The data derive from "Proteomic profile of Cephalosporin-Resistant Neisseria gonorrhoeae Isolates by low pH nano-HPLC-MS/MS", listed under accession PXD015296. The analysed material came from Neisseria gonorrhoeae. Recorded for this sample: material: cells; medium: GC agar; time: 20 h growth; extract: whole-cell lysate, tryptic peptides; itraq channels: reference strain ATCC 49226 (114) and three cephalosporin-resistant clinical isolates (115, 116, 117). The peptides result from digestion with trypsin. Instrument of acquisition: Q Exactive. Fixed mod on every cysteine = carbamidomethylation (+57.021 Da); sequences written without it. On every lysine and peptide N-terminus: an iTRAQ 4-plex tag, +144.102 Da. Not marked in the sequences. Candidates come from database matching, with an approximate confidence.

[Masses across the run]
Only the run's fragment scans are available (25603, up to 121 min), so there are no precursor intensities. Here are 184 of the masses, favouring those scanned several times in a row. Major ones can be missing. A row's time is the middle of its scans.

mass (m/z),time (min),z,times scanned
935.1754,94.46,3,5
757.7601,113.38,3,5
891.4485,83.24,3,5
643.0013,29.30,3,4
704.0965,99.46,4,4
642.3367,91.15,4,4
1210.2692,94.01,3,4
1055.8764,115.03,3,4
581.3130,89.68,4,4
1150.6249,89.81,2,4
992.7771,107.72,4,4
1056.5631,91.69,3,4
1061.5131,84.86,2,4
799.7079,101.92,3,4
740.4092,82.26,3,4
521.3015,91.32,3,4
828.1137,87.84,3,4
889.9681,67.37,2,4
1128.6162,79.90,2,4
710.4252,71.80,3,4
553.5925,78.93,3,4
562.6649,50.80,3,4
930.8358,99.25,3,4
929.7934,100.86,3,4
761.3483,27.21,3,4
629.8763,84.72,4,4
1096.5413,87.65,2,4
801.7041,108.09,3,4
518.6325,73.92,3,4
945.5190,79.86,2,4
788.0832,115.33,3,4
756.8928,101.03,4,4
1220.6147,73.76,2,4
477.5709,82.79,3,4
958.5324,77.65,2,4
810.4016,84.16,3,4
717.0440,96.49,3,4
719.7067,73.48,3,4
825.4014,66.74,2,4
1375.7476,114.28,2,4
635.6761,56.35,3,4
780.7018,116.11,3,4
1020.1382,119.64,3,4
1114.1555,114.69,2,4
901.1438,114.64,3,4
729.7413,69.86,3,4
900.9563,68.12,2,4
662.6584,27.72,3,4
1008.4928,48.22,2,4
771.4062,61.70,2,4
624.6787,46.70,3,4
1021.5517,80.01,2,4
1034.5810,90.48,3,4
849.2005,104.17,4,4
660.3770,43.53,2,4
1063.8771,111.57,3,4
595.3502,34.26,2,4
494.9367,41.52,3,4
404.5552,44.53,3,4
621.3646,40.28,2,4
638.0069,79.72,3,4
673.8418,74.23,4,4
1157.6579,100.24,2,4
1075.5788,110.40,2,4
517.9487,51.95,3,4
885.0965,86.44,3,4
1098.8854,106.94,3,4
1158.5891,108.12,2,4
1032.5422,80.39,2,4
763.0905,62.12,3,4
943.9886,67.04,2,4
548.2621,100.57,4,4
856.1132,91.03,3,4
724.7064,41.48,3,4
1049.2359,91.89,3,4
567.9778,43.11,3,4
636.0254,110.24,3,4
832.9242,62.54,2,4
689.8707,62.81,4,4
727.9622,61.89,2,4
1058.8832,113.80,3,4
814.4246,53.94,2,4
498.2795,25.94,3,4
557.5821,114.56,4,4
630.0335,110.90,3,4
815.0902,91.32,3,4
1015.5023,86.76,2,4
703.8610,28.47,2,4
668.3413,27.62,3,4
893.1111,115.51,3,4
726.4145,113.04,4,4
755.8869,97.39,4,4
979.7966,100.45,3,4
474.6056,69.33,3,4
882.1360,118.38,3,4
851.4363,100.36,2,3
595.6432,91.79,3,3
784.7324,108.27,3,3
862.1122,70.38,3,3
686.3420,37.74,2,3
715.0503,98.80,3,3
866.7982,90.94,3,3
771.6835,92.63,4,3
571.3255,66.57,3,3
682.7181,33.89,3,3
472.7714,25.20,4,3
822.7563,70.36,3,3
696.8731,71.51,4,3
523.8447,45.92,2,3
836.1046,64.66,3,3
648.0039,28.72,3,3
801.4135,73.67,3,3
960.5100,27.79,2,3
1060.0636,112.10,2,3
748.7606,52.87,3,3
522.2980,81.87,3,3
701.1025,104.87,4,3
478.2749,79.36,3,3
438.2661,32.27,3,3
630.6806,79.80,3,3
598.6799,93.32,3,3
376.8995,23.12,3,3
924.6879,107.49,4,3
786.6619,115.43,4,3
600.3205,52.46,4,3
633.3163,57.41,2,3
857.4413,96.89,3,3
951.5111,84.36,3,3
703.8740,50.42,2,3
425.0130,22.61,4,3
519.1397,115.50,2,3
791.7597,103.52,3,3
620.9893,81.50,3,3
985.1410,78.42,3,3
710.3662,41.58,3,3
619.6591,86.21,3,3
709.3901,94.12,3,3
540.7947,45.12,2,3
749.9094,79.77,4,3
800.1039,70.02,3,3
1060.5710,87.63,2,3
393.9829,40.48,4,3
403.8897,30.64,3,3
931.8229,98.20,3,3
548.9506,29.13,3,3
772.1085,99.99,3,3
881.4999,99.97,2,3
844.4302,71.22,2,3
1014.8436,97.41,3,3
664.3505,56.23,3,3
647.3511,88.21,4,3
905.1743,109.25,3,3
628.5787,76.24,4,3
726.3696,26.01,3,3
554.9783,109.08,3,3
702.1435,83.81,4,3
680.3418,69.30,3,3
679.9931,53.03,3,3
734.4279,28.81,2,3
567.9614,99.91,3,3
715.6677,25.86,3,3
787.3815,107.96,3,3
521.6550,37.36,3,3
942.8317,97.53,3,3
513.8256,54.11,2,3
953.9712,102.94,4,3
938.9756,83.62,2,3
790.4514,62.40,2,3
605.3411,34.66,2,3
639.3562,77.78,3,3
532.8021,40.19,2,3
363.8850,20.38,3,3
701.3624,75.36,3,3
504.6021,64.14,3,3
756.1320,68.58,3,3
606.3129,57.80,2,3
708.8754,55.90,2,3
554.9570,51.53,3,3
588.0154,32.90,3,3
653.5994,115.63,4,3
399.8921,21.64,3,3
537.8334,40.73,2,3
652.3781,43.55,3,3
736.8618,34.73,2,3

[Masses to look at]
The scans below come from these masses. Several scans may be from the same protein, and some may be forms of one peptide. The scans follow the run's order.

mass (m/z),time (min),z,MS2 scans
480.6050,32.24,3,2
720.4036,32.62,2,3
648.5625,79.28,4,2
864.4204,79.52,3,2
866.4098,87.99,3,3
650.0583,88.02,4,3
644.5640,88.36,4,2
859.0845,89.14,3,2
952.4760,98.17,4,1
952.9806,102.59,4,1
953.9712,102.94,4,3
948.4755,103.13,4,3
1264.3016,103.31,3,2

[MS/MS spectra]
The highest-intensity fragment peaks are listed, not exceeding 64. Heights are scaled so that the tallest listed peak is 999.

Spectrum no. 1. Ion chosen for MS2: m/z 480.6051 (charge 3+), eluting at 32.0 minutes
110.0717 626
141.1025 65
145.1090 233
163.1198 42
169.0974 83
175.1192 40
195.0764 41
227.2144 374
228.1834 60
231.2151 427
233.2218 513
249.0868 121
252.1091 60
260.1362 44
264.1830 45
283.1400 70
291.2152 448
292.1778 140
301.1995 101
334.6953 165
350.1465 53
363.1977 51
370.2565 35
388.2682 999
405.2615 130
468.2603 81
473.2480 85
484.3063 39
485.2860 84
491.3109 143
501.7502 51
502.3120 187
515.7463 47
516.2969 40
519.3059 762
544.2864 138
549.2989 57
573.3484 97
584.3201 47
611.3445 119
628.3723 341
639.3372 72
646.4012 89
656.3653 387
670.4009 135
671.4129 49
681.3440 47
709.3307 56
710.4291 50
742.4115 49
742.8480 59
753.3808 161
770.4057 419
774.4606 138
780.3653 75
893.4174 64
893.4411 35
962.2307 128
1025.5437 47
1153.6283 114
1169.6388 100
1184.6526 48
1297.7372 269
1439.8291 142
Assignments: y1 +K (291.2152), y2 +P (388.2682), y3 +N (502.3120), y4 +A (573.3484), y5 +P (670.4009), b1 +F (292.1778), b2 +L (405.2615), b3 +N (519.3059), b4 +H (656.3653), b5 +N (770.4057), y2-H2O (370.2565), y3-NH3 (485.2860), b4-NH3 (639.3372), b5-NH3 (753.3808), a1 (264.1830), a3 (491.3109), a4 (628.3723), a5 (742.4115), int PA-CO (141.1025), int PA (169.0974), int NH (252.1091), int NPA (283.1400), Imm-H (110.0717), whole tag (145.1090)
Best hit: FLNHNPANPK - firm
Protein: Transketolase (tkt, A0A1D3I9P0)
Apparently also in the isolation window: DVNAHPDHIACSSLSR/4 at m/z 481.49, with y1 (175.1192), b3 (473.2480), b4 (544.2864), y5 (549.2989), b5 (681.3440), y6 (709.3307), y7 (780.3653)

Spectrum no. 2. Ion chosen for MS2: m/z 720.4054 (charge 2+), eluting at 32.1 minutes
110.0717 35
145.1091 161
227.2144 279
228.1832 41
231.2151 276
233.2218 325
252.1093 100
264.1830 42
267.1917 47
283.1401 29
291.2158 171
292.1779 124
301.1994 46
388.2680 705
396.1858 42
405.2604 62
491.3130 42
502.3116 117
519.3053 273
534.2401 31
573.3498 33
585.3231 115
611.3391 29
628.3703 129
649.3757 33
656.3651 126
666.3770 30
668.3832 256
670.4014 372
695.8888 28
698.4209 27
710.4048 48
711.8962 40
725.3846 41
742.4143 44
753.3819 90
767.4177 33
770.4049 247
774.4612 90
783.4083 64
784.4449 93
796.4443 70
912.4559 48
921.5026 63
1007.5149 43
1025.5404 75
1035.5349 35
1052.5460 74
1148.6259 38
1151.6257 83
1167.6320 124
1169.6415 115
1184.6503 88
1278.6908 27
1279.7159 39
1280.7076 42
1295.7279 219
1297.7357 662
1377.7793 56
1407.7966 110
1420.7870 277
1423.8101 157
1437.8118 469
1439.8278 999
The same neutral mass as scan 1, in a different charge state and at about the same time. Recurring here: scan 1's b3, b4, b5, y1, y2, y3, y4 and y5.
Assignments: y1 +K (291.2158), y2 +P (388.2680), y3 +N (502.3116), y4 +A (573.3498), y5 +P (670.4014), y6 +N (784.4449), y7 +H (921.5026), y9 +LN (1148.6259), b1 +F (292.1779), b2 +L (405.2604), b3 +N (519.3053), b4 +H (656.3651), b5 +N (770.4049), b8 +PAN (1052.5460), y6-NH3 (767.4177), b5-NH3 (753.3819), a1 (264.1830), a3 (491.3130), a4 (628.3703), a5 (742.4143), parent-NH3++ (711.8962), int NPA (283.1401), Imm-H (110.0717), whole tag (145.1091)
Best hit: FLNHNPANPK - firm
Protein: Transketolase (tkt, A0A1D3I9P0)

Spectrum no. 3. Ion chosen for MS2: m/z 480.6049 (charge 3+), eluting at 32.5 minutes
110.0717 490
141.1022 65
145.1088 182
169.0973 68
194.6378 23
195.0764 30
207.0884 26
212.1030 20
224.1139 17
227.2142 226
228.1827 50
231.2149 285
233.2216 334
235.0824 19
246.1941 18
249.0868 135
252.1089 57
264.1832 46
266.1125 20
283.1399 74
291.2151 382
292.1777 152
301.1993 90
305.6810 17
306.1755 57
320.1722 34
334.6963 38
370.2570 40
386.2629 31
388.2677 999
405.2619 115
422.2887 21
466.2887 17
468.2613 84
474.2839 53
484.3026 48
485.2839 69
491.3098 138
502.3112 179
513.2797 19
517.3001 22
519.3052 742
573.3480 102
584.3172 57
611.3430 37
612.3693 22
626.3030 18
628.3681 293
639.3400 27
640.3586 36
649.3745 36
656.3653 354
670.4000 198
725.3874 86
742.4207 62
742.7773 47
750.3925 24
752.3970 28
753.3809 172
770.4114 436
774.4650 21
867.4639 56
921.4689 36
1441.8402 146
Same precursor as scan 1. Shared peaks include that scan's b3, b4, b5, y1, y2, y3, y4 and y5.
Assignments: y1 +K (291.2151), y2 +P (388.2677), y2++ (194.6378), y3 +N (502.3112), y4 +A (573.3480), y5 +P (670.4000), b1 +F (292.1777), b2 +L (405.2619), b3 +N (519.3052), b4 +H (656.3653), b5 +N (770.4114), b6 +P (867.4639), y2-H2O (370.2570), y3-H2O (484.3026), y3-NH3 (485.2839), b4-NH3 (639.3400), b4-NH3++ (320.1722), b5-H2O (752.3970), b5-NH3 (753.3809), b7-NH3 (921.4689), a1 (264.1832), a3 (491.3098), a4 (628.3681), int PA-CO (141.1022), int PA (169.0973), int NP (212.1030), int NH-CO (224.1139), int NH (252.1089), int NPA (283.1399), Imm-H (110.0717), whole tag (145.1088)
Best hit: FLNHNPANPK - firm
Protein: Transketolase (tkt, A0A1D3I9P0)

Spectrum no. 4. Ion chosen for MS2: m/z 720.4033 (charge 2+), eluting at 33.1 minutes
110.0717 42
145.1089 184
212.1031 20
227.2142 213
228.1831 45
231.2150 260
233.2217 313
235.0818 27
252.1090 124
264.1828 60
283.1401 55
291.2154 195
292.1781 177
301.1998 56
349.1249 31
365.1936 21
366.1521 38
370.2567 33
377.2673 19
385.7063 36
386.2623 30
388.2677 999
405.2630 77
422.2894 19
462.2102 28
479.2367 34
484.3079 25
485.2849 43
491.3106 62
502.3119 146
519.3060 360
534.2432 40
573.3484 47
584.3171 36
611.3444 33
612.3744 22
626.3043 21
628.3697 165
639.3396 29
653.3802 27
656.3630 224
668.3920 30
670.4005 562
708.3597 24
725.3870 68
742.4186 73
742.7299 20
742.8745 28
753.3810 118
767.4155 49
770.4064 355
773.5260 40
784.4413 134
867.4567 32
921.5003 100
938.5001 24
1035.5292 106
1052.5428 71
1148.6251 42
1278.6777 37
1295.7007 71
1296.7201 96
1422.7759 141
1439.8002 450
Same neutral mass as scan 3, in a different charge state. Recurring here: that scan's b4, b5, b6, y1, y2, y3, y4 and y5.
Assignments: y1 +K (291.2154), y2 +P (388.2677), y3 +N (502.3119), y4 +A (573.3484), y5 +P (670.4005), y6 +N (784.4413), y7 +H (921.5003), y9 +LN (1148.6251), b1 +F (292.1781), b2 +L (405.2630), b3 +N (519.3060), b4 +H (656.3630), b5 +N (770.4064), b5++ (385.7063), b6 +P (867.4567), b7 +A (938.5001), b8 +N (1052.5428), y2-H2O (370.2567), y3-NH3 (485.2849), y5-NH3 (653.3802), y6-NH3 (767.4155), b4-NH3 (639.3396), b5-NH3 (753.3810), a1 (264.1828), a2 (377.2673), a3 (491.3106), a4 (628.3697), parent (1439.8002), int NP (212.1031), int NH (252.1090), int NPA (283.1401), int LNH (365.1936), int NHN (366.1521), int LNHN (479.2367), Imm-H (110.0717), whole tag (145.1089)
Best hit: FLNHNPANPK - firm
Protein: Transketolase (tkt, A0A1D3I9P0)

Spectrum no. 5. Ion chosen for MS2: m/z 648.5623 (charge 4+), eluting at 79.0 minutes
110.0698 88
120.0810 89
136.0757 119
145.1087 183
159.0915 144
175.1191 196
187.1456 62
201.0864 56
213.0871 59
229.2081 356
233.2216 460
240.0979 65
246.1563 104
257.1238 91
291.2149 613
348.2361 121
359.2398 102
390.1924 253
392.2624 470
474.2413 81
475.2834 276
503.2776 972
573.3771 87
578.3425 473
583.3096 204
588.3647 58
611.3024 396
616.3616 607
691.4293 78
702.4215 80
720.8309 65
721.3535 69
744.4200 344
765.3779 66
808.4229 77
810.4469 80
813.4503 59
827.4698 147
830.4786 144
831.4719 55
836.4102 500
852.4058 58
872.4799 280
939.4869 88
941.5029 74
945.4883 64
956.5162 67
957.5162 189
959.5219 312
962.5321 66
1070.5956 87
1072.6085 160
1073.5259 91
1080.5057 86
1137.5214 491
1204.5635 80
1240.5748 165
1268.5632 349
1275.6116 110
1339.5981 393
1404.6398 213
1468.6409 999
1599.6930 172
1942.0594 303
Assignments: y1 +K (291.2149), y2 +T (392.2624), y3 +W (578.3425), y4 +L (691.4293), b4 (474.2413), b5 +H (611.3024), b7 +PG (765.3779), b8 +A (836.4102), b10 +PM(ox) (1080.5057), b11 +G (1137.5214), b12 +M (1268.5632), b13 +A (1339.5981), b14 +E (1468.6409), b15 +M (1599.6930), b11-CH4SO (1073.5259), b12-CH4SO (1204.5635), b14-CH4SO (1404.6398), a5 (583.3096), a8 (808.4229), a12 (1240.5748), int AE (201.0864), Imm-H (110.0698), Imm-W (159.0915), whole tag (145.1087)
Best hit: ANSGHPGAPM(ox)GMAEMAETLWTK - good
Protein: Transketolase (tkt, A0A1D3I9P0)

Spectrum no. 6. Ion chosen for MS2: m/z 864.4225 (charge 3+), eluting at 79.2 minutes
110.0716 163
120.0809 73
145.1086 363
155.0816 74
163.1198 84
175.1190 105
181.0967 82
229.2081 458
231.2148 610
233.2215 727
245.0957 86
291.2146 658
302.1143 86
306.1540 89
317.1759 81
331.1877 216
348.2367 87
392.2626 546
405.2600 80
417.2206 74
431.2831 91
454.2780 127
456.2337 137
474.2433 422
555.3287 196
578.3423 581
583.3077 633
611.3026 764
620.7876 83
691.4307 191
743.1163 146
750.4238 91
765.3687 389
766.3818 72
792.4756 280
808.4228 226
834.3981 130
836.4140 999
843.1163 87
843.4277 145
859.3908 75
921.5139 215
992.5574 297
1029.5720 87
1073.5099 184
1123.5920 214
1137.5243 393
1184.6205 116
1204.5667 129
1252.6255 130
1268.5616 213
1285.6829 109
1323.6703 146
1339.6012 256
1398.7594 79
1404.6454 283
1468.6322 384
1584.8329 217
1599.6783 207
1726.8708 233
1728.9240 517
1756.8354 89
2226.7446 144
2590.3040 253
Same neutral mass as scan 5, at another charge and at about the same time. Shared peaks include that scan's b12, b13, b14, b15, y1, y2, y3 and y4.
Assignments: y1 +K (291.2146), y2 +T (392.2626), y3 +W (578.3423), y4 +L (691.4307), y5 +T (792.4756), y6 +E (921.5139), y7 +A (992.5574), y8 +M (1123.5920), y9 +E (1252.6255), y10 +A (1323.6703), b3 +ANS (417.2206), b4 +G (474.2433), b5 +H (611.3026), b5++ (306.1540), b7 +PG (765.3687), b8 +A (836.4140), b11 +PM(ox)G (1137.5243), b12 +M (1268.5616), b13 +A (1339.6012), b14 +E (1468.6322), b15 +M (1599.6783), b4-H2O (456.2337), b12-CH4SO (1204.5667), b14-CH4SO (1404.6454), a5 (583.3077), a8 (808.4228), int PG (155.0816), int PM(ox) (245.0957), int PM(ox)G (302.1143), Imm-H (110.0716), whole tag (145.1086)
Best hit: ANSGHPGAPM(ox)GMAEMAETLWTK - good
Protein: Transketolase (tkt, A0A1D3I9P0)
Apparently also in the isolation window: WITSDSIQVTYK/2 at m/z 864.97, with y2 (454.2780), y3 (555.3287), y9 (1184.6205), y10 (1285.6829), y11 (1398.7594)

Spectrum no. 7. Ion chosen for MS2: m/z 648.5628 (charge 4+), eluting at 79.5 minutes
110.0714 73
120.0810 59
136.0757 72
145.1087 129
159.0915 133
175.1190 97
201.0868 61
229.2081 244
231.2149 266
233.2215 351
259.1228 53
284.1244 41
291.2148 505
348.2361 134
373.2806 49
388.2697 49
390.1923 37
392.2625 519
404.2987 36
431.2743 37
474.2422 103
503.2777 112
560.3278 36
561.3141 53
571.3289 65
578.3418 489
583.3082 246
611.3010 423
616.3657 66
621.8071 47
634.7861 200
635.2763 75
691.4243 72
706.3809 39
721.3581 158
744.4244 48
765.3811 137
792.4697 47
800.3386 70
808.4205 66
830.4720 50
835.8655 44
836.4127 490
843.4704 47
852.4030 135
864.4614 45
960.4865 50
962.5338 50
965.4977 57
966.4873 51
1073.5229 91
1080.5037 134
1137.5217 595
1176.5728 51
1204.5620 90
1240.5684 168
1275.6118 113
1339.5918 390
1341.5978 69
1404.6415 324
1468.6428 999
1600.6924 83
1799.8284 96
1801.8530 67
The same precursor as scan 5. Shared peaks include that scan's b10, b11, b13, b14, y1, y2, y3 and y4.
Assignments: y1 +K (291.2148), y2 +T (392.2625), y3 +W (578.3418), y4 +L (691.4243), y5 +T (792.4697), b4 (474.2422), b5 +H (611.3010), b7 +PG (765.3811), b8 +A (836.4127), b10 +PM(ox) (1080.5037), b11 +G (1137.5217), b12++ +M (634.7861), b13 +A (1339.5918), b14 +E (1468.6428), b15++ +M (800.3386), b16++ +A (835.8655), y3-H2O (560.3278), y3-NH3 (561.3141), b11-CH4SO (1073.5229), b12-CH4SO (1204.5620), b14-CH4SO (1404.6415), a5 (583.3082), a8 (808.4205), int AE (201.0868), Imm-H (110.0714), Imm-W (159.0915), whole tag (145.1087)
Best hit: ANSGHPGAPM(ox)GMAEMAETLWTK - good
Protein: Transketolase (tkt, A0A1D3I9P0)

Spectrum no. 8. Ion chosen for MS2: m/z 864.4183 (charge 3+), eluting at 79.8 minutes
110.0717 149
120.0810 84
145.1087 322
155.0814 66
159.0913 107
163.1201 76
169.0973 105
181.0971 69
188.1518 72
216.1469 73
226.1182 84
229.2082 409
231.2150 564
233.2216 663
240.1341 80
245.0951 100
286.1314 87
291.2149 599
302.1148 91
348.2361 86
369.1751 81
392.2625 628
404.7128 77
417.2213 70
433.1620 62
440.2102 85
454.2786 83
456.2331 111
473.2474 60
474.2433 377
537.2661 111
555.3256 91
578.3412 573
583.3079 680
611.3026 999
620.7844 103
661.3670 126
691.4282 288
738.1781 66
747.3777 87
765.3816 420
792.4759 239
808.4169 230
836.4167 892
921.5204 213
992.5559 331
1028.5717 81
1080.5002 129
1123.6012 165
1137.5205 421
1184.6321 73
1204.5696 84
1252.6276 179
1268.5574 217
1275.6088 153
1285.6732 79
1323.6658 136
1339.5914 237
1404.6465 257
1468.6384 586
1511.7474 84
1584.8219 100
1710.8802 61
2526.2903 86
The same neutral mass as scan 7, in a different charge state and at about the same time. Recurring here: that scan's b11, b13, b14, y1, y2, y3, y4 and y5.
Assignments: y1 +K (291.2149), y2 +T (392.2625), y3 +W (578.3412), y4 +L (691.4282), y5 +T (792.4759), y6 +E (921.5204), y7 +A (992.5559), y8 +M (1123.6012), y9 +E (1252.6276), y10 +A (1323.6658), y12 +GM (1511.7474), b1 +A (216.1469), b3 +NS (417.2213), b4 +G (474.2433), b5 +H (611.3026), b7 +PG (765.3816), b8 +A (836.4167), b10 +PM(ox) (1080.5002), b11 +G (1137.5205), b12 +M (1268.5574), b13 +A (1339.5914), b14 +E (1468.6384), b4-H2O (456.2331), b7-H2O (747.3777), b12-CH4SO (1204.5696), b13-CH4SO (1275.6088), b14-CH4SO (1404.6465), a1 (188.1518), a5 (583.3079), a8 (808.4169), int PG (155.0814), int AP (169.0973), int PGA (226.1182), int PM(ox) (245.0951), int PM(ox)G (302.1148), Imm-H (110.0717), Imm-W (159.0913), whole tag (145.1087)
Best hit: ANSGHPGAPM(ox)GMAEMAETLWTK - firm
Protein: Transketolase (tkt, A0A1D3I9P0)

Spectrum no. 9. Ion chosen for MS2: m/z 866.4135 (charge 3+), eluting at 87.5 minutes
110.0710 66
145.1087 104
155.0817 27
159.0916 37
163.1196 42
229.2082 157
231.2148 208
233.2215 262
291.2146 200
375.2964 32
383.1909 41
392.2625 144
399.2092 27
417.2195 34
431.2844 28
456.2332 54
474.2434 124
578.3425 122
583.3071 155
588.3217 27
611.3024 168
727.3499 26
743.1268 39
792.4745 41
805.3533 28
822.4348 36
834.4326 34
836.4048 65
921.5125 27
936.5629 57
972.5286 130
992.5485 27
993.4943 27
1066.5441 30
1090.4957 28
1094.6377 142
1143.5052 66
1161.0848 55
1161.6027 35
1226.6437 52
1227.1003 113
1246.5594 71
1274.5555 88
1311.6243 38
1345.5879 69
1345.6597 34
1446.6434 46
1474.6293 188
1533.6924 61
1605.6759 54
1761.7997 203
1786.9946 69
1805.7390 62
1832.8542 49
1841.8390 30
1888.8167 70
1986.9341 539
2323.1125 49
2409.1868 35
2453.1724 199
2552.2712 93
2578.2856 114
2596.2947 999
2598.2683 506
Assignments: -
Best hit: unassigned

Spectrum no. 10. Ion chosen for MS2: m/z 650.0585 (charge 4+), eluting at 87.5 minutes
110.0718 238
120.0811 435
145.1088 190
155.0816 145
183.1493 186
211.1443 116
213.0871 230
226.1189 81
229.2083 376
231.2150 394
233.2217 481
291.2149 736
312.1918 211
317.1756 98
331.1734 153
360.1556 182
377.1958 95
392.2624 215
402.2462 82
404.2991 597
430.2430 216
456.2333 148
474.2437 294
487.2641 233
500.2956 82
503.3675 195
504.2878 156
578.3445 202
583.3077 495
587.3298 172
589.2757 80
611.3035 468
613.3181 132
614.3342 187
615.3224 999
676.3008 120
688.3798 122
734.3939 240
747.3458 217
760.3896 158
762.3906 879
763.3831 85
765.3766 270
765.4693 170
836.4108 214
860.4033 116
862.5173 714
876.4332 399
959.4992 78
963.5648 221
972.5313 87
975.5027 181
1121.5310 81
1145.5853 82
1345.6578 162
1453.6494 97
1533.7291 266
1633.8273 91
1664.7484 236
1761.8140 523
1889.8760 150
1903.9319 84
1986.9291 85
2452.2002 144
Relative to scan 6, this peptide measures about 5.96 Da heavier. Shared peaks include scan 6's b4, b5, b7, b8, y1, y2 and y3.
Assignments: y1 +K (291.2149), y2 +T (392.2624), y3 +W (578.3445), y8 (1145.5853), y10 +AE (1345.6578), y12 +GM (1533.7291), y13 +M (1664.7484), y14 +P (1761.8140), y16 +GA (1889.8760), y17 +P (1986.9291), b4 (474.2437), b5 +H (611.3035), b7 +PG (765.3766), b8 +A (836.4108), b11 +PMG (1121.5310), b4-H2O (456.2333), a5 (583.3077), int PGA (226.1189), Imm-H (110.0718), whole tag (145.1088)
Best hit: ANSGHPGAPMGMAEMAETLWTK + a sodium ion in place of a proton (+21.982 Da) (site open) - good
Protein: Transketolase (tkt, A0A1D3I9P0)

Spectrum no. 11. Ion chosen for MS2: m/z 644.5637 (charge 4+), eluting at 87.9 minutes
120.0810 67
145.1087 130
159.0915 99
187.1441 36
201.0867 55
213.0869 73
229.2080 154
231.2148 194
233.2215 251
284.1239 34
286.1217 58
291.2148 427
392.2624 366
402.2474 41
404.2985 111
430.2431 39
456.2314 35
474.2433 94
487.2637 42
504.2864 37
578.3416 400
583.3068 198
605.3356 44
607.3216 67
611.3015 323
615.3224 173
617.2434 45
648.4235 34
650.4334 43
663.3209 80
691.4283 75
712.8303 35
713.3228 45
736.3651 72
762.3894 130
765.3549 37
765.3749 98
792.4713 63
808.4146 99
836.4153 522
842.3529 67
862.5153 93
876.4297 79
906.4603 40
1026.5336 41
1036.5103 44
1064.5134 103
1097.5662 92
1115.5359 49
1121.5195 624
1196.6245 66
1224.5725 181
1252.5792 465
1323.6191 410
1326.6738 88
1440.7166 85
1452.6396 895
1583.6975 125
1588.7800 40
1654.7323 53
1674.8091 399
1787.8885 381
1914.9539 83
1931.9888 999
Compared with scan 5, this peptide measures about 15.99 Da lighter. Recurring here: that scan's b4, b5, b7, b8, y1, y2, y3 and y4. Moved by the same mass: scan 5's b10 to 1064.5134, b11 to 1121.5195, b12 to 1252.5792, b13 to 1323.6191, b14 to 1452.6396.
Assignments: y1 +K (291.2148), y2 +T (392.2624), y3 +W (578.3416), y4 +L (691.4283), y5 +T (792.4713), b4 (474.2433), b5 +H (611.3015), b7 +PG (765.3749), b8 +A (836.4153), b10 +PM (1064.5134), b11 +G (1121.5195), b12 +M (1252.5792), b13 +A (1323.6191), b14 +E (1452.6396), b15 +M (1583.6975), b16 +A (1654.7323), b4-H2O (456.2314), a5 (583.3068), a8 (808.4146), a10 (1036.5103), a12 (1224.5725), int AE (201.0867), int PMG (286.1217), int PMGMAE (617.2434), Imm-W (159.0915), whole tag (145.1087)
Best hit: ANSGHPGAPMGMAEMAETLWTK - firm
Protein: Transketolase (tkt, A0A1D3I9P0)

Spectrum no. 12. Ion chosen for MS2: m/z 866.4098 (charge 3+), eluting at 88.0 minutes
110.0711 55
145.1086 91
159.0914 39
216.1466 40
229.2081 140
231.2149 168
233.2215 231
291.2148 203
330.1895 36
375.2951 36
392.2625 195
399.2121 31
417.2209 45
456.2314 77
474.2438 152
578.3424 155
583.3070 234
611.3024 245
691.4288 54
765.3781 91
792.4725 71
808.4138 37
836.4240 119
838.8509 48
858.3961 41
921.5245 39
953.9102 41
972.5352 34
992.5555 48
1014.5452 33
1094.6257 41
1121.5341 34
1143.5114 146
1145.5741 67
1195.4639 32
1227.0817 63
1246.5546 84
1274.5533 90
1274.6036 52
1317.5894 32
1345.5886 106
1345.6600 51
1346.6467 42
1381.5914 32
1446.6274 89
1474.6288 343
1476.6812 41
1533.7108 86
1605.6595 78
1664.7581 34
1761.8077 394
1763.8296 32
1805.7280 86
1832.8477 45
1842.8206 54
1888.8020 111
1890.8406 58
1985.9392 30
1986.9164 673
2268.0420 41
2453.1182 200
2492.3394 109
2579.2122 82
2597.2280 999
The same neutral mass as scan 10, at another charge and at about the same time. A modification may sit on another residue here, which would move the fragments between the two sites. Recurring here: that scan's y1, y2, y3, y10, y12, y13, y14 and y17.
Assignments: y1 +K (291.2148), y2 +T (392.2625), y3 +W (578.3424), y4 +L (691.4288), y5 +T (792.4725), y6 +E (921.5245), y7 +A (992.5555), y9 +E(na)M (1274.6036), y10 +A (1345.6600), y11 +M (1476.6812), y12 +G (1533.7108), y13 +M (1664.7581), y14 +P (1761.8077), y15 +A (1832.8477), y17 +PG (1986.9164), y20 +SGH (2268.0420), b1 +A (216.1466), b2 +N (330.1895), b3 +S (417.2209), b4 +G (474.2438), b5 +H (611.3024), b7 +PG (765.3781), b8 +A (836.4240), b11 +PMG (1121.5341), b14 +MAE(na) (1474.6288), b15 +M (1605.6595), b16++ +A (838.8509), b17 +E (1805.7280), b18++ +T (953.9102), b3-H2O (399.2121), b4-H2O (456.2314), b18-H2O (1888.8020), a5 (583.3070), a8 (808.4138), a14 (1446.6274), parent (2597.2280), Imm-H (110.0711), Imm-W (159.0914), whole tag (145.1086)
Best hit: ANSGHPGAPMGMAEMAETLWTK + a sodium ion in place of a proton (+21.982 Da) (site open) - good
Protein: Transketolase (tkt, A0A1D3I9P0)

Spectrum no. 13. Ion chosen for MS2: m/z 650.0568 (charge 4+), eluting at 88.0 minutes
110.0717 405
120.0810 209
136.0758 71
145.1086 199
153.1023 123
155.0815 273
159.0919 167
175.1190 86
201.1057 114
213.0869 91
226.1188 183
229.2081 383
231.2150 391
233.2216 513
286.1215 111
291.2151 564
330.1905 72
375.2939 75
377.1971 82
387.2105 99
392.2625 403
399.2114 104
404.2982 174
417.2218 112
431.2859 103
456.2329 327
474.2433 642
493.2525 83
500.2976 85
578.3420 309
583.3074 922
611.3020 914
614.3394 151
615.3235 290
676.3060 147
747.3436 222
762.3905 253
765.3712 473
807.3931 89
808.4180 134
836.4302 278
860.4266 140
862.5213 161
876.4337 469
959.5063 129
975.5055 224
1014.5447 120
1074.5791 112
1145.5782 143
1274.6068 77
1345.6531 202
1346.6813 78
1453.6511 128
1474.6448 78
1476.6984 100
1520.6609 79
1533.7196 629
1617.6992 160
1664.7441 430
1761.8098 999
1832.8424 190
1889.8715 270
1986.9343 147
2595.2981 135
Same precursor as scan 10. The peaks in common include that scan's y2, y3, y8, y10, y12, y14, y16 and y17.
Assignments: y1 +K (291.2151), y2 +T (392.2625), y3 +W (578.3420), y7 (1014.5447), y8 +M (1145.5782), y10 +AE (1345.6531), y11 +M (1476.6984), y12 +G (1533.7196), y14 +PM (1761.8098), y15 +A (1832.8424), y16 +G (1889.8715), y17 +P (1986.9343), b2 +AN (330.1905), b3 +S (417.2218), b4 +G (474.2433), b5 +H (611.3020), b7 +PG (765.3712), b3-H2O (399.2114), b4-H2O (456.2329), a5 (583.3074), int PG (155.0815), int PGA (226.1188), int PMG (286.1215), Imm-H (110.0717), Imm-W (159.0919), whole tag (145.1086)
Best hit: ANSGHPGAPMGMAEMAETLWTK plus a sodium ion in place of a proton (+21.982 Da), site not determined - good
Protein: Transketolase (tkt, A0A1D3I9P0)

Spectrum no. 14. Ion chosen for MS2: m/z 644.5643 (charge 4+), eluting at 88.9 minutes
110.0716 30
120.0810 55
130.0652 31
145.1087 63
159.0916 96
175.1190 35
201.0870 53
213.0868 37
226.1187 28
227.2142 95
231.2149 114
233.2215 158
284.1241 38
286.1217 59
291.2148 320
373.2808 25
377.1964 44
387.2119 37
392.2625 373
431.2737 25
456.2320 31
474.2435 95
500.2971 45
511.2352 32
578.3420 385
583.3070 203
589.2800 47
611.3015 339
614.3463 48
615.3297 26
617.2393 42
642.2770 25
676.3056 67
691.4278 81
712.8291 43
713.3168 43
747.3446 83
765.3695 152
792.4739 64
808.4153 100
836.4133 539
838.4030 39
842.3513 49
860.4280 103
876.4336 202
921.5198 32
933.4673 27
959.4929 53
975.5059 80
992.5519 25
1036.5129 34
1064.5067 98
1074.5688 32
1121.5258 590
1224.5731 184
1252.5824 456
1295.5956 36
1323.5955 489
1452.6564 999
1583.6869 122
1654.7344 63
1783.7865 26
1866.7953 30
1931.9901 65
The same precursor as scan 11. Recurring here: that scan's b14, b15, b16, y1, y2, y3, y4 and y5.
Assignments: y1 +K (291.2148), y2 +T (392.2625), y3 +W (578.3420), y4 +L (691.4278), y5 +T (792.4739), y6 +E (921.5198), y7 +A (992.5519), b4 (474.2435), b5 +H (611.3015), b7 +PG (765.3695), b8 +A (836.4133), b9 +P (933.4673), b10 +M (1064.5067), b11 +G (1121.5258), b13 +MA (1323.5955), b14 +E (1452.6564), b15 +M (1583.6869), b16 +A (1654.7344), b17 +E (1783.7865), b4-H2O (456.2320), b18-H2O (1866.7953), a5 (583.3070), a8 (808.4153), a10 (1036.5129), int AE (201.0870), int PGA (226.1187), int PMG (286.1217), int PGAPMG (511.2352), int PMGMAE (617.2393), Imm-H (110.0716), Imm-W (159.0916), whole tag (145.1087)
Best hit: ANSGHPGAPMGMAEMAETLWTK - firm
Protein: Transketolase (tkt, A0A1D3I9P0)
Apparently also in the isolation window: AGNLNFDVVIASPDAMR/3 at m/z 645.34, with y1 (175.1190), y3 (377.1964), b3 (387.2119), b4 (500.2971), y5 (589.2800), y6 (676.3056), y7 (747.3446), y8 (860.4280), b7 (876.4336), y9 (959.4929), b8 (975.5059), b9 (1074.5688)

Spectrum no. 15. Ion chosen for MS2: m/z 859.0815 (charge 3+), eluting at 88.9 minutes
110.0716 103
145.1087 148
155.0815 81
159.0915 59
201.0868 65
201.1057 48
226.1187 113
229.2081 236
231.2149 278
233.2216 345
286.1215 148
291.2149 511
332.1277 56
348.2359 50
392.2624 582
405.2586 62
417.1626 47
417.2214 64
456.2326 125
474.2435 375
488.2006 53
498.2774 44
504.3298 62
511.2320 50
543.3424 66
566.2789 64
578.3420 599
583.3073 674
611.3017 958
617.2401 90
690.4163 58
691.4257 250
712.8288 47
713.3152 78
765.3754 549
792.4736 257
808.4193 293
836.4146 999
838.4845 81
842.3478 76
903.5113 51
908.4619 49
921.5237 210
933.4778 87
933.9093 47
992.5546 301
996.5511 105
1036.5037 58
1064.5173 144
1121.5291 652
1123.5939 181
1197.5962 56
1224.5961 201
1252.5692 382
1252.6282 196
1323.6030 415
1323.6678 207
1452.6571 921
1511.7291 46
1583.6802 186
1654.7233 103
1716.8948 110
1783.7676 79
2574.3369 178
Same neutral mass as scan 11, in a different charge state. The peaks in common include scan 11's b14, b15, b16, y1, y2, y3, y4 and y5.
Assignments: y1 +K (291.2149), y2 +T (392.2624), y3 +W (578.3420), y4 +L (691.4257), y5 +T (792.4736), y6 +E (921.5237), y7 +A (992.5546), y8 +M (1123.5939), y9 +E (1252.6282), y10 +A (1323.6678), y12 +GM (1511.7291), b3 +ANS (417.2214), b4 +G (474.2435), b5 +H (611.3017), b7 +PG (765.3754), b8 +A (836.4146), b11 +PMG (1121.5291), b12 +M (1252.5692), b13 +A (1323.6030), b14 +E (1452.6571), b15 +M (1583.6802), b16 +A (1654.7233), b17 +E (1783.7676), y6-H2O (903.5113), b4-H2O (456.2326), b18-H2O++ (933.9093), a5 (583.3073), a8 (808.4193), int PG (155.0815), int AE (201.0868), int PGA (226.1187), int PMG (286.1215), int MAE (332.1277), int PMGM (417.1626), int PMGMA (488.2006), int PGAPMG (511.2320), int PMGMAE (617.2401), Imm-H (110.0716), Imm-W (159.0915), whole tag (145.1087)
Best hit: ANSGHPGAPMGMAEMAETLWTK - firm
Protein: Transketolase (tkt, A0A1D3I9P0)

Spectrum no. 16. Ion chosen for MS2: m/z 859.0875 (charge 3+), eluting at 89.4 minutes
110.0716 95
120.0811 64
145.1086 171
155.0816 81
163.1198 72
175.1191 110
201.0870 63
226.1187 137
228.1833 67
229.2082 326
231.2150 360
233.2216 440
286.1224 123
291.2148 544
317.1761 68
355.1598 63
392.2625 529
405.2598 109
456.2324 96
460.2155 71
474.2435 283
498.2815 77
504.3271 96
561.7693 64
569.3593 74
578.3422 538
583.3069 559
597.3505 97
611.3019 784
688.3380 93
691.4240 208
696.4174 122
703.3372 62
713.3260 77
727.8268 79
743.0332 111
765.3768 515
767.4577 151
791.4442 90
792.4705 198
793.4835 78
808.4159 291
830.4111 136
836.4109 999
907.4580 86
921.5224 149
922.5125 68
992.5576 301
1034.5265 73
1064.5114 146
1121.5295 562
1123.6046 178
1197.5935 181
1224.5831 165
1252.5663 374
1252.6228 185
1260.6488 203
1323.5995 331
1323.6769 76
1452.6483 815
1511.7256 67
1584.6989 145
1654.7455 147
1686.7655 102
Same neutral mass as scan 14, in a different charge state. The peaks in common include scan 14's b16, y1, y2, y3, y4, y5, y6 and y7.
Assignments: y1 +K (291.2148), y2 +T (392.2625), y3 +W (578.3422), y4 +L (691.4240), y5 +T (792.4705), y6 +E (921.5224), y7 +A (992.5576), y8 +M (1123.6046), y9 +E (1252.6228), y10 +A (1323.6769), y12 +GM (1511.7256), b4 (474.2435), b5 +H (611.3019), b7 +PG (765.3768), b8 +A (836.4109), b10 +PM (1064.5114), b11 +G (1121.5295), b12 +M (1252.5663), b13 +A (1323.5995), b14 +E (1452.6483), b16 +MA (1654.7455), b4-H2O (456.2324), a5 (583.3069), a8 (808.4159), int PG (155.0816), int AE (201.0870), int PGA (226.1187), int PMG (286.1224), Imm-H (110.0716), whole tag (145.1086)
Best hit: ANSGHPGAPMGMAEMAETLWTK - good
Protein: Transketolase (tkt, A0A1D3I9P0)

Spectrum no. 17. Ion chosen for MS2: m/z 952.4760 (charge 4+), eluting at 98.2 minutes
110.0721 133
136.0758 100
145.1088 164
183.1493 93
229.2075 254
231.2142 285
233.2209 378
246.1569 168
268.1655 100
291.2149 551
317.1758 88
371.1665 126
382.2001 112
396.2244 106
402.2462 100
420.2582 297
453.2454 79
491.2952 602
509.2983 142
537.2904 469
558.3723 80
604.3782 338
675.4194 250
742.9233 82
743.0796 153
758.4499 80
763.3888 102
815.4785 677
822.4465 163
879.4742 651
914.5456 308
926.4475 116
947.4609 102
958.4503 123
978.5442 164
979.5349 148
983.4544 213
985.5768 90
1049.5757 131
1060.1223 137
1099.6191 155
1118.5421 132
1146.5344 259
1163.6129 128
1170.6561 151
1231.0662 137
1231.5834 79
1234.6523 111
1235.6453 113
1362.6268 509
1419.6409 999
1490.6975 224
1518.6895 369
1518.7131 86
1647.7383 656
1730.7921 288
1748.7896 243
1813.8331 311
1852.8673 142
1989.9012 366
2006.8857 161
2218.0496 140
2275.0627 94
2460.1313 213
Assignments: y1 +K (291.2149), y2 +E (420.2582), y3 +A (491.2952), y4 +L (604.3782), y5 +A (675.4194), y6 +M(ox) (822.4465), y7 +G (879.4742), y8 +V (978.5442), y9 +A (1049.5757), y10 +N (1163.6129), y11 +A (1234.6523), y19++ (979.5349), b1 +T (246.1569), b4 +PGH (537.2904), b6 +PE (763.3888), b6++ (382.2001), b7 +Y (926.4475), b8 +G (983.4544), b9 +Y (1146.5344), b11 +TD (1362.6268), b12 +G (1419.6409), b13 +V (1518.6895), b14 +E (1647.7383), b15 +T (1748.7896), b20 (2218.0496), b21 +G (2275.0627), b23 +QG (2460.1313), y2-H2O (402.2462), y6-CH4SO (758.4499), y7-CH4SO (815.4785), y8-CH4SO (914.5456), y9-CH4SO (985.5768), y10-CH4SO (1099.6191), y11-CH4SO (1170.6561), b15-H2O (1730.7921), b18-H2O (1989.9012), a4 (509.2983), a9 (1118.5421), a13 (1490.6975), int GPL (268.1655), int PLGQ (396.2244), int PLGQG (453.2454), Imm-H (110.0721), Imm-Y (136.0758), whole tag (145.1088), y11 isotope (1235.6453)
Best hit: TPGHPEYGYTDGVETTTGPLGQGIANAVGM(ox)ALAEK - firm
Protein: Transketolase (tkt, A0A1D3I9P0)

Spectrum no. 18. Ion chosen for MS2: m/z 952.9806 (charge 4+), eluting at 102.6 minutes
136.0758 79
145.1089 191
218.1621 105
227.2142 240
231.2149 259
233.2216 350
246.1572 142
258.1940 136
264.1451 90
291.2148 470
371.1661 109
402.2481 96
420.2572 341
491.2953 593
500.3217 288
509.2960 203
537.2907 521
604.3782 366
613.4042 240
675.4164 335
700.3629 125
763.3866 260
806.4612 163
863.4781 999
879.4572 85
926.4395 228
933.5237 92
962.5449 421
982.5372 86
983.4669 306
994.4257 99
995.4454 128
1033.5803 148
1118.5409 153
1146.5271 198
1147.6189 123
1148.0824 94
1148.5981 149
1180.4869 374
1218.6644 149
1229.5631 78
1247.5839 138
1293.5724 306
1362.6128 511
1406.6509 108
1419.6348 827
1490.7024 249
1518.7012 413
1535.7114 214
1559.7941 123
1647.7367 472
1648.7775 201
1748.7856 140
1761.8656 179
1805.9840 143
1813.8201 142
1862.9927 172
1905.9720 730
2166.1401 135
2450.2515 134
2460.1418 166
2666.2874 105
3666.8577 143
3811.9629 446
Assignments: y1 +K (291.2148), y2 +E (420.2572), y3 +A (491.2953), y4 +L (604.3782), y5 +A (675.4164), y6 +M (806.4612), y7 +G (863.4781), y8 +V (962.5449), y9 +A (1033.5803), y10 +N (1147.6189), y11 +A (1218.6644), b1 +T (246.1572), b4 +PGH (537.2907), b6 +PE (763.3866), b7 +Y (926.4395), b8 +G (983.4669), b9 +Y (1146.5271), b10 +T (1247.5839), b11 +D (1362.6128), b12 +G (1419.6348), b13 +V (1518.7012), b14 +E (1647.7367), b15 +T (1748.7856), y2-H2O (402.2481), b10-H2O (1229.5631), b18-H2O++ (995.4454), a1 (218.1621), a4 (509.2960), a9 (1118.5409), a13 (1490.7024), Imm-Y (136.0758), whole tag (145.1089)
Best hit: TPGHPEYGYTDGVETTTGP(ox)LGQGIANAVGMALAEK at M+2 - firm
Protein: Transketolase (tkt, A0A1D3I9P0)

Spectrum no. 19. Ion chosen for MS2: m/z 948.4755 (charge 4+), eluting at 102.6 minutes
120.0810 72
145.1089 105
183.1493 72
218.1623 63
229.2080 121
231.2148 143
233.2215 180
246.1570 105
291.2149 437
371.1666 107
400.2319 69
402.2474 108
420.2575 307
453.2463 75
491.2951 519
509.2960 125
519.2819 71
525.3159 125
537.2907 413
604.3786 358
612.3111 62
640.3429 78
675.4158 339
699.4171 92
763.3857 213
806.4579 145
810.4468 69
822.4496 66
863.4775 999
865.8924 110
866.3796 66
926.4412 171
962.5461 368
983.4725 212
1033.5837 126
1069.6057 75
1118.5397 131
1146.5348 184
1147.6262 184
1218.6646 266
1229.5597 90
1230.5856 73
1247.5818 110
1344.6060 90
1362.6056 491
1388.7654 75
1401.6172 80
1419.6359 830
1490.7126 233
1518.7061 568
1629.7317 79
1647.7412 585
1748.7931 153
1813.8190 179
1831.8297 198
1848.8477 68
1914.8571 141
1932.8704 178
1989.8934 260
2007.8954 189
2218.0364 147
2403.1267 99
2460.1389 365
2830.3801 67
Relative to scan 17, the neutral mass is about 16.00 Da lighter. Shared peaks include that scan's b15, b20, b23, y1, y2, y3, y4 and y5. Moved by the same mass: that scan's y6 to 806.4579, y7 to 863.4775, y8 to 962.5461, y9 to 1033.5837, y10 to 1147.6262.
Assignments: y1 +K (291.2149), y2 +E (420.2575), y3 +A (491.2951), y4 +L (604.3786), y5 +A (675.4158), y6 +M (806.4579), y7 +G (863.4775), y8 +V (962.5461), y9 +A (1033.5837), y10 +N (1147.6262), y11 +A (1218.6646), y13 +GI (1388.7654), b1 +T (246.1570), b3 +PG (400.2319), b4 +H (537.2907), b6 +PE (763.3857), b7 +Y (926.4412), b8 +G (983.4725), b9 +Y (1146.5348), b10 +T (1247.5818), b11 +D (1362.6056), b12 +G (1419.6359), b13 +V (1518.7061), b14 +E (1647.7412), b15 +T (1748.7931), b18 +TTG (2007.8954), b20 +PL (2218.0364), b22 +GQ (2403.1267), b23 +G (2460.1389), b23++ (1230.5856), y2-H2O (402.2474), b4-H2O (519.2819), b11-H2O (1344.6060), b12-H2O (1401.6172), b14-H2O (1629.7317), b15-H2O++ (865.8924), b16-H2O (1831.8297), b17-H2O (1932.8704), b18-H2O (1989.8934), a1 (218.1623), a4 (509.2960), a9 (1118.5397), a13 (1490.7126), int PLGQG (453.2463), whole tag (145.1089)
Best hit: TPGHPEYGYTDGVETTTGPLGQGIANAVGMALAEK - firm
Protein: Transketolase (tkt, A0A1D3I9P0)

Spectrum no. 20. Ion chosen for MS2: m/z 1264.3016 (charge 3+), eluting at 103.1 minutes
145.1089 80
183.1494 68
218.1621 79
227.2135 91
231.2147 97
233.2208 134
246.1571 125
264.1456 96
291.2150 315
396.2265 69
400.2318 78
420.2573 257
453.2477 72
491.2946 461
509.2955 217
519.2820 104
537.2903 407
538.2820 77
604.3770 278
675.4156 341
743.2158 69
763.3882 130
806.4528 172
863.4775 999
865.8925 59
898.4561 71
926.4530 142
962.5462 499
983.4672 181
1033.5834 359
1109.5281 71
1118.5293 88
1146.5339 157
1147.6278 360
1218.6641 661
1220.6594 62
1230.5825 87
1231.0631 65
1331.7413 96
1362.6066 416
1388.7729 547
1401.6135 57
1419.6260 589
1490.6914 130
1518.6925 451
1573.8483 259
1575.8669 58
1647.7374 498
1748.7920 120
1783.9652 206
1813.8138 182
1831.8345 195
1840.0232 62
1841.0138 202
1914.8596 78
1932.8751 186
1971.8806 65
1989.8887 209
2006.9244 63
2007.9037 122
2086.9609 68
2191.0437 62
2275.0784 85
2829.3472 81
Same neutral mass as scan 19, in a different charge state and at about the same time. Shared peaks include that scan's y5, y6, y7, y8, y9, y10, y11 and y13.
Assignments: y1 +K (291.2150), y2 +E (420.2573), y3 +A (491.2946), y4 +L (604.3770), y5 +A (675.4156), y6 +M (806.4528), y7 +G (863.4775), y8 +V (962.5462), y9 +A (1033.5834), y10 +N (1147.6278), y11 +A (1218.6641), y12 +I (1331.7413), y13 +G (1388.7729), y15 +GQ (1573.8483), y18 +GPL (1841.0138), b1 +T (246.1571), b3 +PG (400.2318), b4 +H (537.2903), b6 +PE (763.3882), b7 +Y (926.4530), b8 +G (983.4672), b9 +Y (1146.5339), b11 +TD (1362.6066), b12 +G (1419.6260), b13 +V (1518.6925), b14 +E (1647.7374), b15 +T (1748.7920), b18 +TTG (2007.9037), b20++ +PL (1109.5281), b21 +G (2275.0784), b23++ +QG (1230.5825), b27 (2829.3472), b4-H2O (519.2820), b12-H2O (1401.6135), b15-H2O++ (865.8925), b16-H2O (1831.8345), b17-H2O (1932.8751), b18-H2O (1989.8887), b19-H2O (2086.9609), a1 (218.1621), a4 (509.2955), a7 (898.4561), int PLGQ (396.2265), int PLGQG (453.2477), whole tag (145.1089)
Best hit: TPGHPEYGYTDGVETTTGPLGQGIANAVGMALAEK - firm
Protein: Transketolase (tkt, A0A1D3I9P0)

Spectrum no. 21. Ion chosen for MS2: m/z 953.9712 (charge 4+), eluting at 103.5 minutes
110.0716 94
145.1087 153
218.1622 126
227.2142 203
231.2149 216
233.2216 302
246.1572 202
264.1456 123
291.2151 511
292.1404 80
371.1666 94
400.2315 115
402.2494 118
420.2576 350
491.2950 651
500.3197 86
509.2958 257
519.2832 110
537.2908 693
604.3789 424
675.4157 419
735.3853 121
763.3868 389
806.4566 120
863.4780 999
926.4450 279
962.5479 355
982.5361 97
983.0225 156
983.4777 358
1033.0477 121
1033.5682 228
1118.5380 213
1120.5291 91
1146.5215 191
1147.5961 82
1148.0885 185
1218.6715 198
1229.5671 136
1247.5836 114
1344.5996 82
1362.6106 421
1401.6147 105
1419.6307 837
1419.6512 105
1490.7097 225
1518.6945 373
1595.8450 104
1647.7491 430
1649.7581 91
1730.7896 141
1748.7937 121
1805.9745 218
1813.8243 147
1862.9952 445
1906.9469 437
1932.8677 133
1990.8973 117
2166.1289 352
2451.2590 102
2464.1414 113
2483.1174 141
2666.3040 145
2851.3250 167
Assignments: -
Best hit: no reliable match

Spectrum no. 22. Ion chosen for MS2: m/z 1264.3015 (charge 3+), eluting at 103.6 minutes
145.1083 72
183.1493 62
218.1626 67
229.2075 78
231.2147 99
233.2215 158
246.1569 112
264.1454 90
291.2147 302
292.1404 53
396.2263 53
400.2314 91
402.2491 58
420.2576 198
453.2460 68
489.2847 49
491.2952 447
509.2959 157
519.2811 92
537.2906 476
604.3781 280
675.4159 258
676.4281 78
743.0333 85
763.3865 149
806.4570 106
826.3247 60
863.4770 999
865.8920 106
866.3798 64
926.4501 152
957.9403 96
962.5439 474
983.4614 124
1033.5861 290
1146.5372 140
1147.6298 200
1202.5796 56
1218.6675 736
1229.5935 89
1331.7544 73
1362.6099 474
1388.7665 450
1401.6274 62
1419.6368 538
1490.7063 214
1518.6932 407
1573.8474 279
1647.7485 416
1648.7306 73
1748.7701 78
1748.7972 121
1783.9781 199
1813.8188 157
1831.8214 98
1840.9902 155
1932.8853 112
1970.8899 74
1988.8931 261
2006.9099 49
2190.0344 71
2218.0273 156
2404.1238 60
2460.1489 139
Same precursor as scan 20. Shared peaks include scan 20's y8, y9, y10, y11, y12, y13, y15 and y18.
Assignments: y1 +K (291.2147), y2 +E (420.2576), y3 +A (491.2952), y4 +L (604.3781), y5 +A (675.4159), y6 +M (806.4570), y7 +G (863.4770), y8 +V (962.5439), y9 +A (1033.5861), y10 +N (1147.6298), y11 +A (1218.6675), y12 +I (1331.7544), y13 +G (1388.7665), y15 +GQ (1573.8474), y17 +PL (1783.9781), y18 +G (1840.9902), b1 +T (246.1569), b3 +PG (400.2314), b4 +H (537.2906), b6 +PE (763.3865), b7 +Y (926.4501), b8 +G (983.4614), b9 +Y (1146.5372), b11 +TD (1362.6099), b12 +G (1419.6368), b13 +V (1518.6932), b14 +E (1647.7485), b15 +T (1748.7972), b20 (2218.0273), b23 +GQG (2460.1489), y2-H2O (402.2491), b4-H2O (519.2811), b12-H2O (1401.6274), b15-H2O++ (865.8920), b16-H2O (1831.8214), b17-H2O (1932.8853), a1 (218.1626), a4 (509.2959), a13 (1490.7063), int PGH (292.1404), int PLGQ (396.2263), int PLGQG (453.2460), whole tag (145.1083)
Best hit: TPGHPEYGYTDGVETTTGPLGQGIANAVGMALAEK - firm
Protein: Transketolase (tkt, A0A1D3I9P0)

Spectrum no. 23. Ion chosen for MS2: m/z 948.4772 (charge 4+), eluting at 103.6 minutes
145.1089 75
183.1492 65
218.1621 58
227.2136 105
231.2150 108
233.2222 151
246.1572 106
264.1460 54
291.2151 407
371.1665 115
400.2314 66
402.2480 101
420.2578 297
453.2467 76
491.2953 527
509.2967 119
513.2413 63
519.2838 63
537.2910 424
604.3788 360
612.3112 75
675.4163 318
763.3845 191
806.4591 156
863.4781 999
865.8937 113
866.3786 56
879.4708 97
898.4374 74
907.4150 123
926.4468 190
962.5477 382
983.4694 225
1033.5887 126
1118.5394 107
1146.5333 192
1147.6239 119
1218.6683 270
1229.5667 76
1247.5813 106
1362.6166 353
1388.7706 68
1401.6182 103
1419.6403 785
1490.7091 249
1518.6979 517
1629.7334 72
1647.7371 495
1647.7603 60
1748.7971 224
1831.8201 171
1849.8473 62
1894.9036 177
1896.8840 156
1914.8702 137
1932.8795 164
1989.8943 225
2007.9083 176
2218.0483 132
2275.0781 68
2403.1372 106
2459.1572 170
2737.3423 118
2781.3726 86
Same neutral mass as scan 22, at another charge and at about the same time. Recurring here: scan 22's y5, y6, y7, y8, y9, y10, y11 and y13.
Assignments: y1 +K (291.2151), y2 +E (420.2578), y3 +A (491.2953), y4 +L (604.3788), y5 +A (675.4163), y6 +M (806.4591), y7 +G (863.4781), y8 +V (962.5477), y9 +A (1033.5887), y10 +N (1147.6239), y11 +A (1218.6683), y13 +GI (1388.7706), b1 +T (246.1572), b3 +PG (400.2314), b4 +H (537.2910), b6 +PE (763.3845), b7 +Y (926.4468), b8 +G (983.4694), b9 +Y (1146.5333), b10 +T (1247.5813), b11 +D (1362.6166), b12 +G (1419.6403), b13 +V (1518.6979), b14 +E (1647.7371), b15 +T (1748.7971), b16 +T (1849.8473), b18 +TG (2007.9083), b20 +PL (2218.0483), b21 +G (2275.0781), b22 +Q (2403.1372), y2-H2O (402.2480), b4-H2O (519.2838), b10-H2O (1229.5667), b12-H2O (1401.6182), b14-H2O (1629.7334), b15-H2O++ (865.8937), b16-H2O (1831.8201), b17-H2O (1932.8795), b18-H2O (1989.8943), a1 (218.1621), a4 (509.2967), a9 (1118.5394), a13 (1490.7091), int PLGQG (453.2467), whole tag (145.1089)
Best hit: TPGHPEYGYTDGVETTTGPLGQGIANAVGMALAEK - firm
Protein: Transketolase (tkt, A0A1D3I9P0)

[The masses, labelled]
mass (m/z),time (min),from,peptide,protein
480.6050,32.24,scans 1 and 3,FLNHNPANPK,tkt
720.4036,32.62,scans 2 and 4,FLNHNPANPK,tkt
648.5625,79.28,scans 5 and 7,ANSGHPGAPM(ox)GMAEMAETLWTK,tkt
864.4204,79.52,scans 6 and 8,ANSGHPGAPM(ox)GMAEMAETLWTK,tkt
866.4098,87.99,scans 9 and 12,ANSGHPGAPMGMAEMAETLWTK with a sodium ion in place of a proton (+21.982 Da); the site is not settled,tkt
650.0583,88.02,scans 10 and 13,ANSGHPGAPMGMAEMAETLWTK with a sodium ion in place of a proton (+21.982 Da); the site is not settled,tkt
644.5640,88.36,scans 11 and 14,ANSGHPGAPMGMAEMAETLWTK,tkt
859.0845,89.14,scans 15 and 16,ANSGHPGAPMGMAEMAETLWTK,tkt
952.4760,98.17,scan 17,TPGHPEYGYTDGVETTTGPLGQGIANAVGM(ox)ALAEK,tkt
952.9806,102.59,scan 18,TPGHPEYGYTDGVETTTGP(ox)LGQGIANAVGMALAEK at M+2,tkt
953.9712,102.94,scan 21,unknown,-
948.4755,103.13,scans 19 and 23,TPGHPEYGYTDGVETTTGPLGQGIANAVGMALAEK,tkt
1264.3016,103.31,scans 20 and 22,TPGHPEYGYTDGVETTTGPLGQGIANAVGMALAEK,tkt

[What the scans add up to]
- Scans 1, 2, 3, 4, 5, 6, 7, 8, 10, 11, 12, 13, 14, 15, 16, 17, 18, 19, 20, 22 and 23: 3 peptides of Transketolase (tkt, A0A1D3I9P0). These scans cover residues 19-50 and 94-128 of its 659 residues.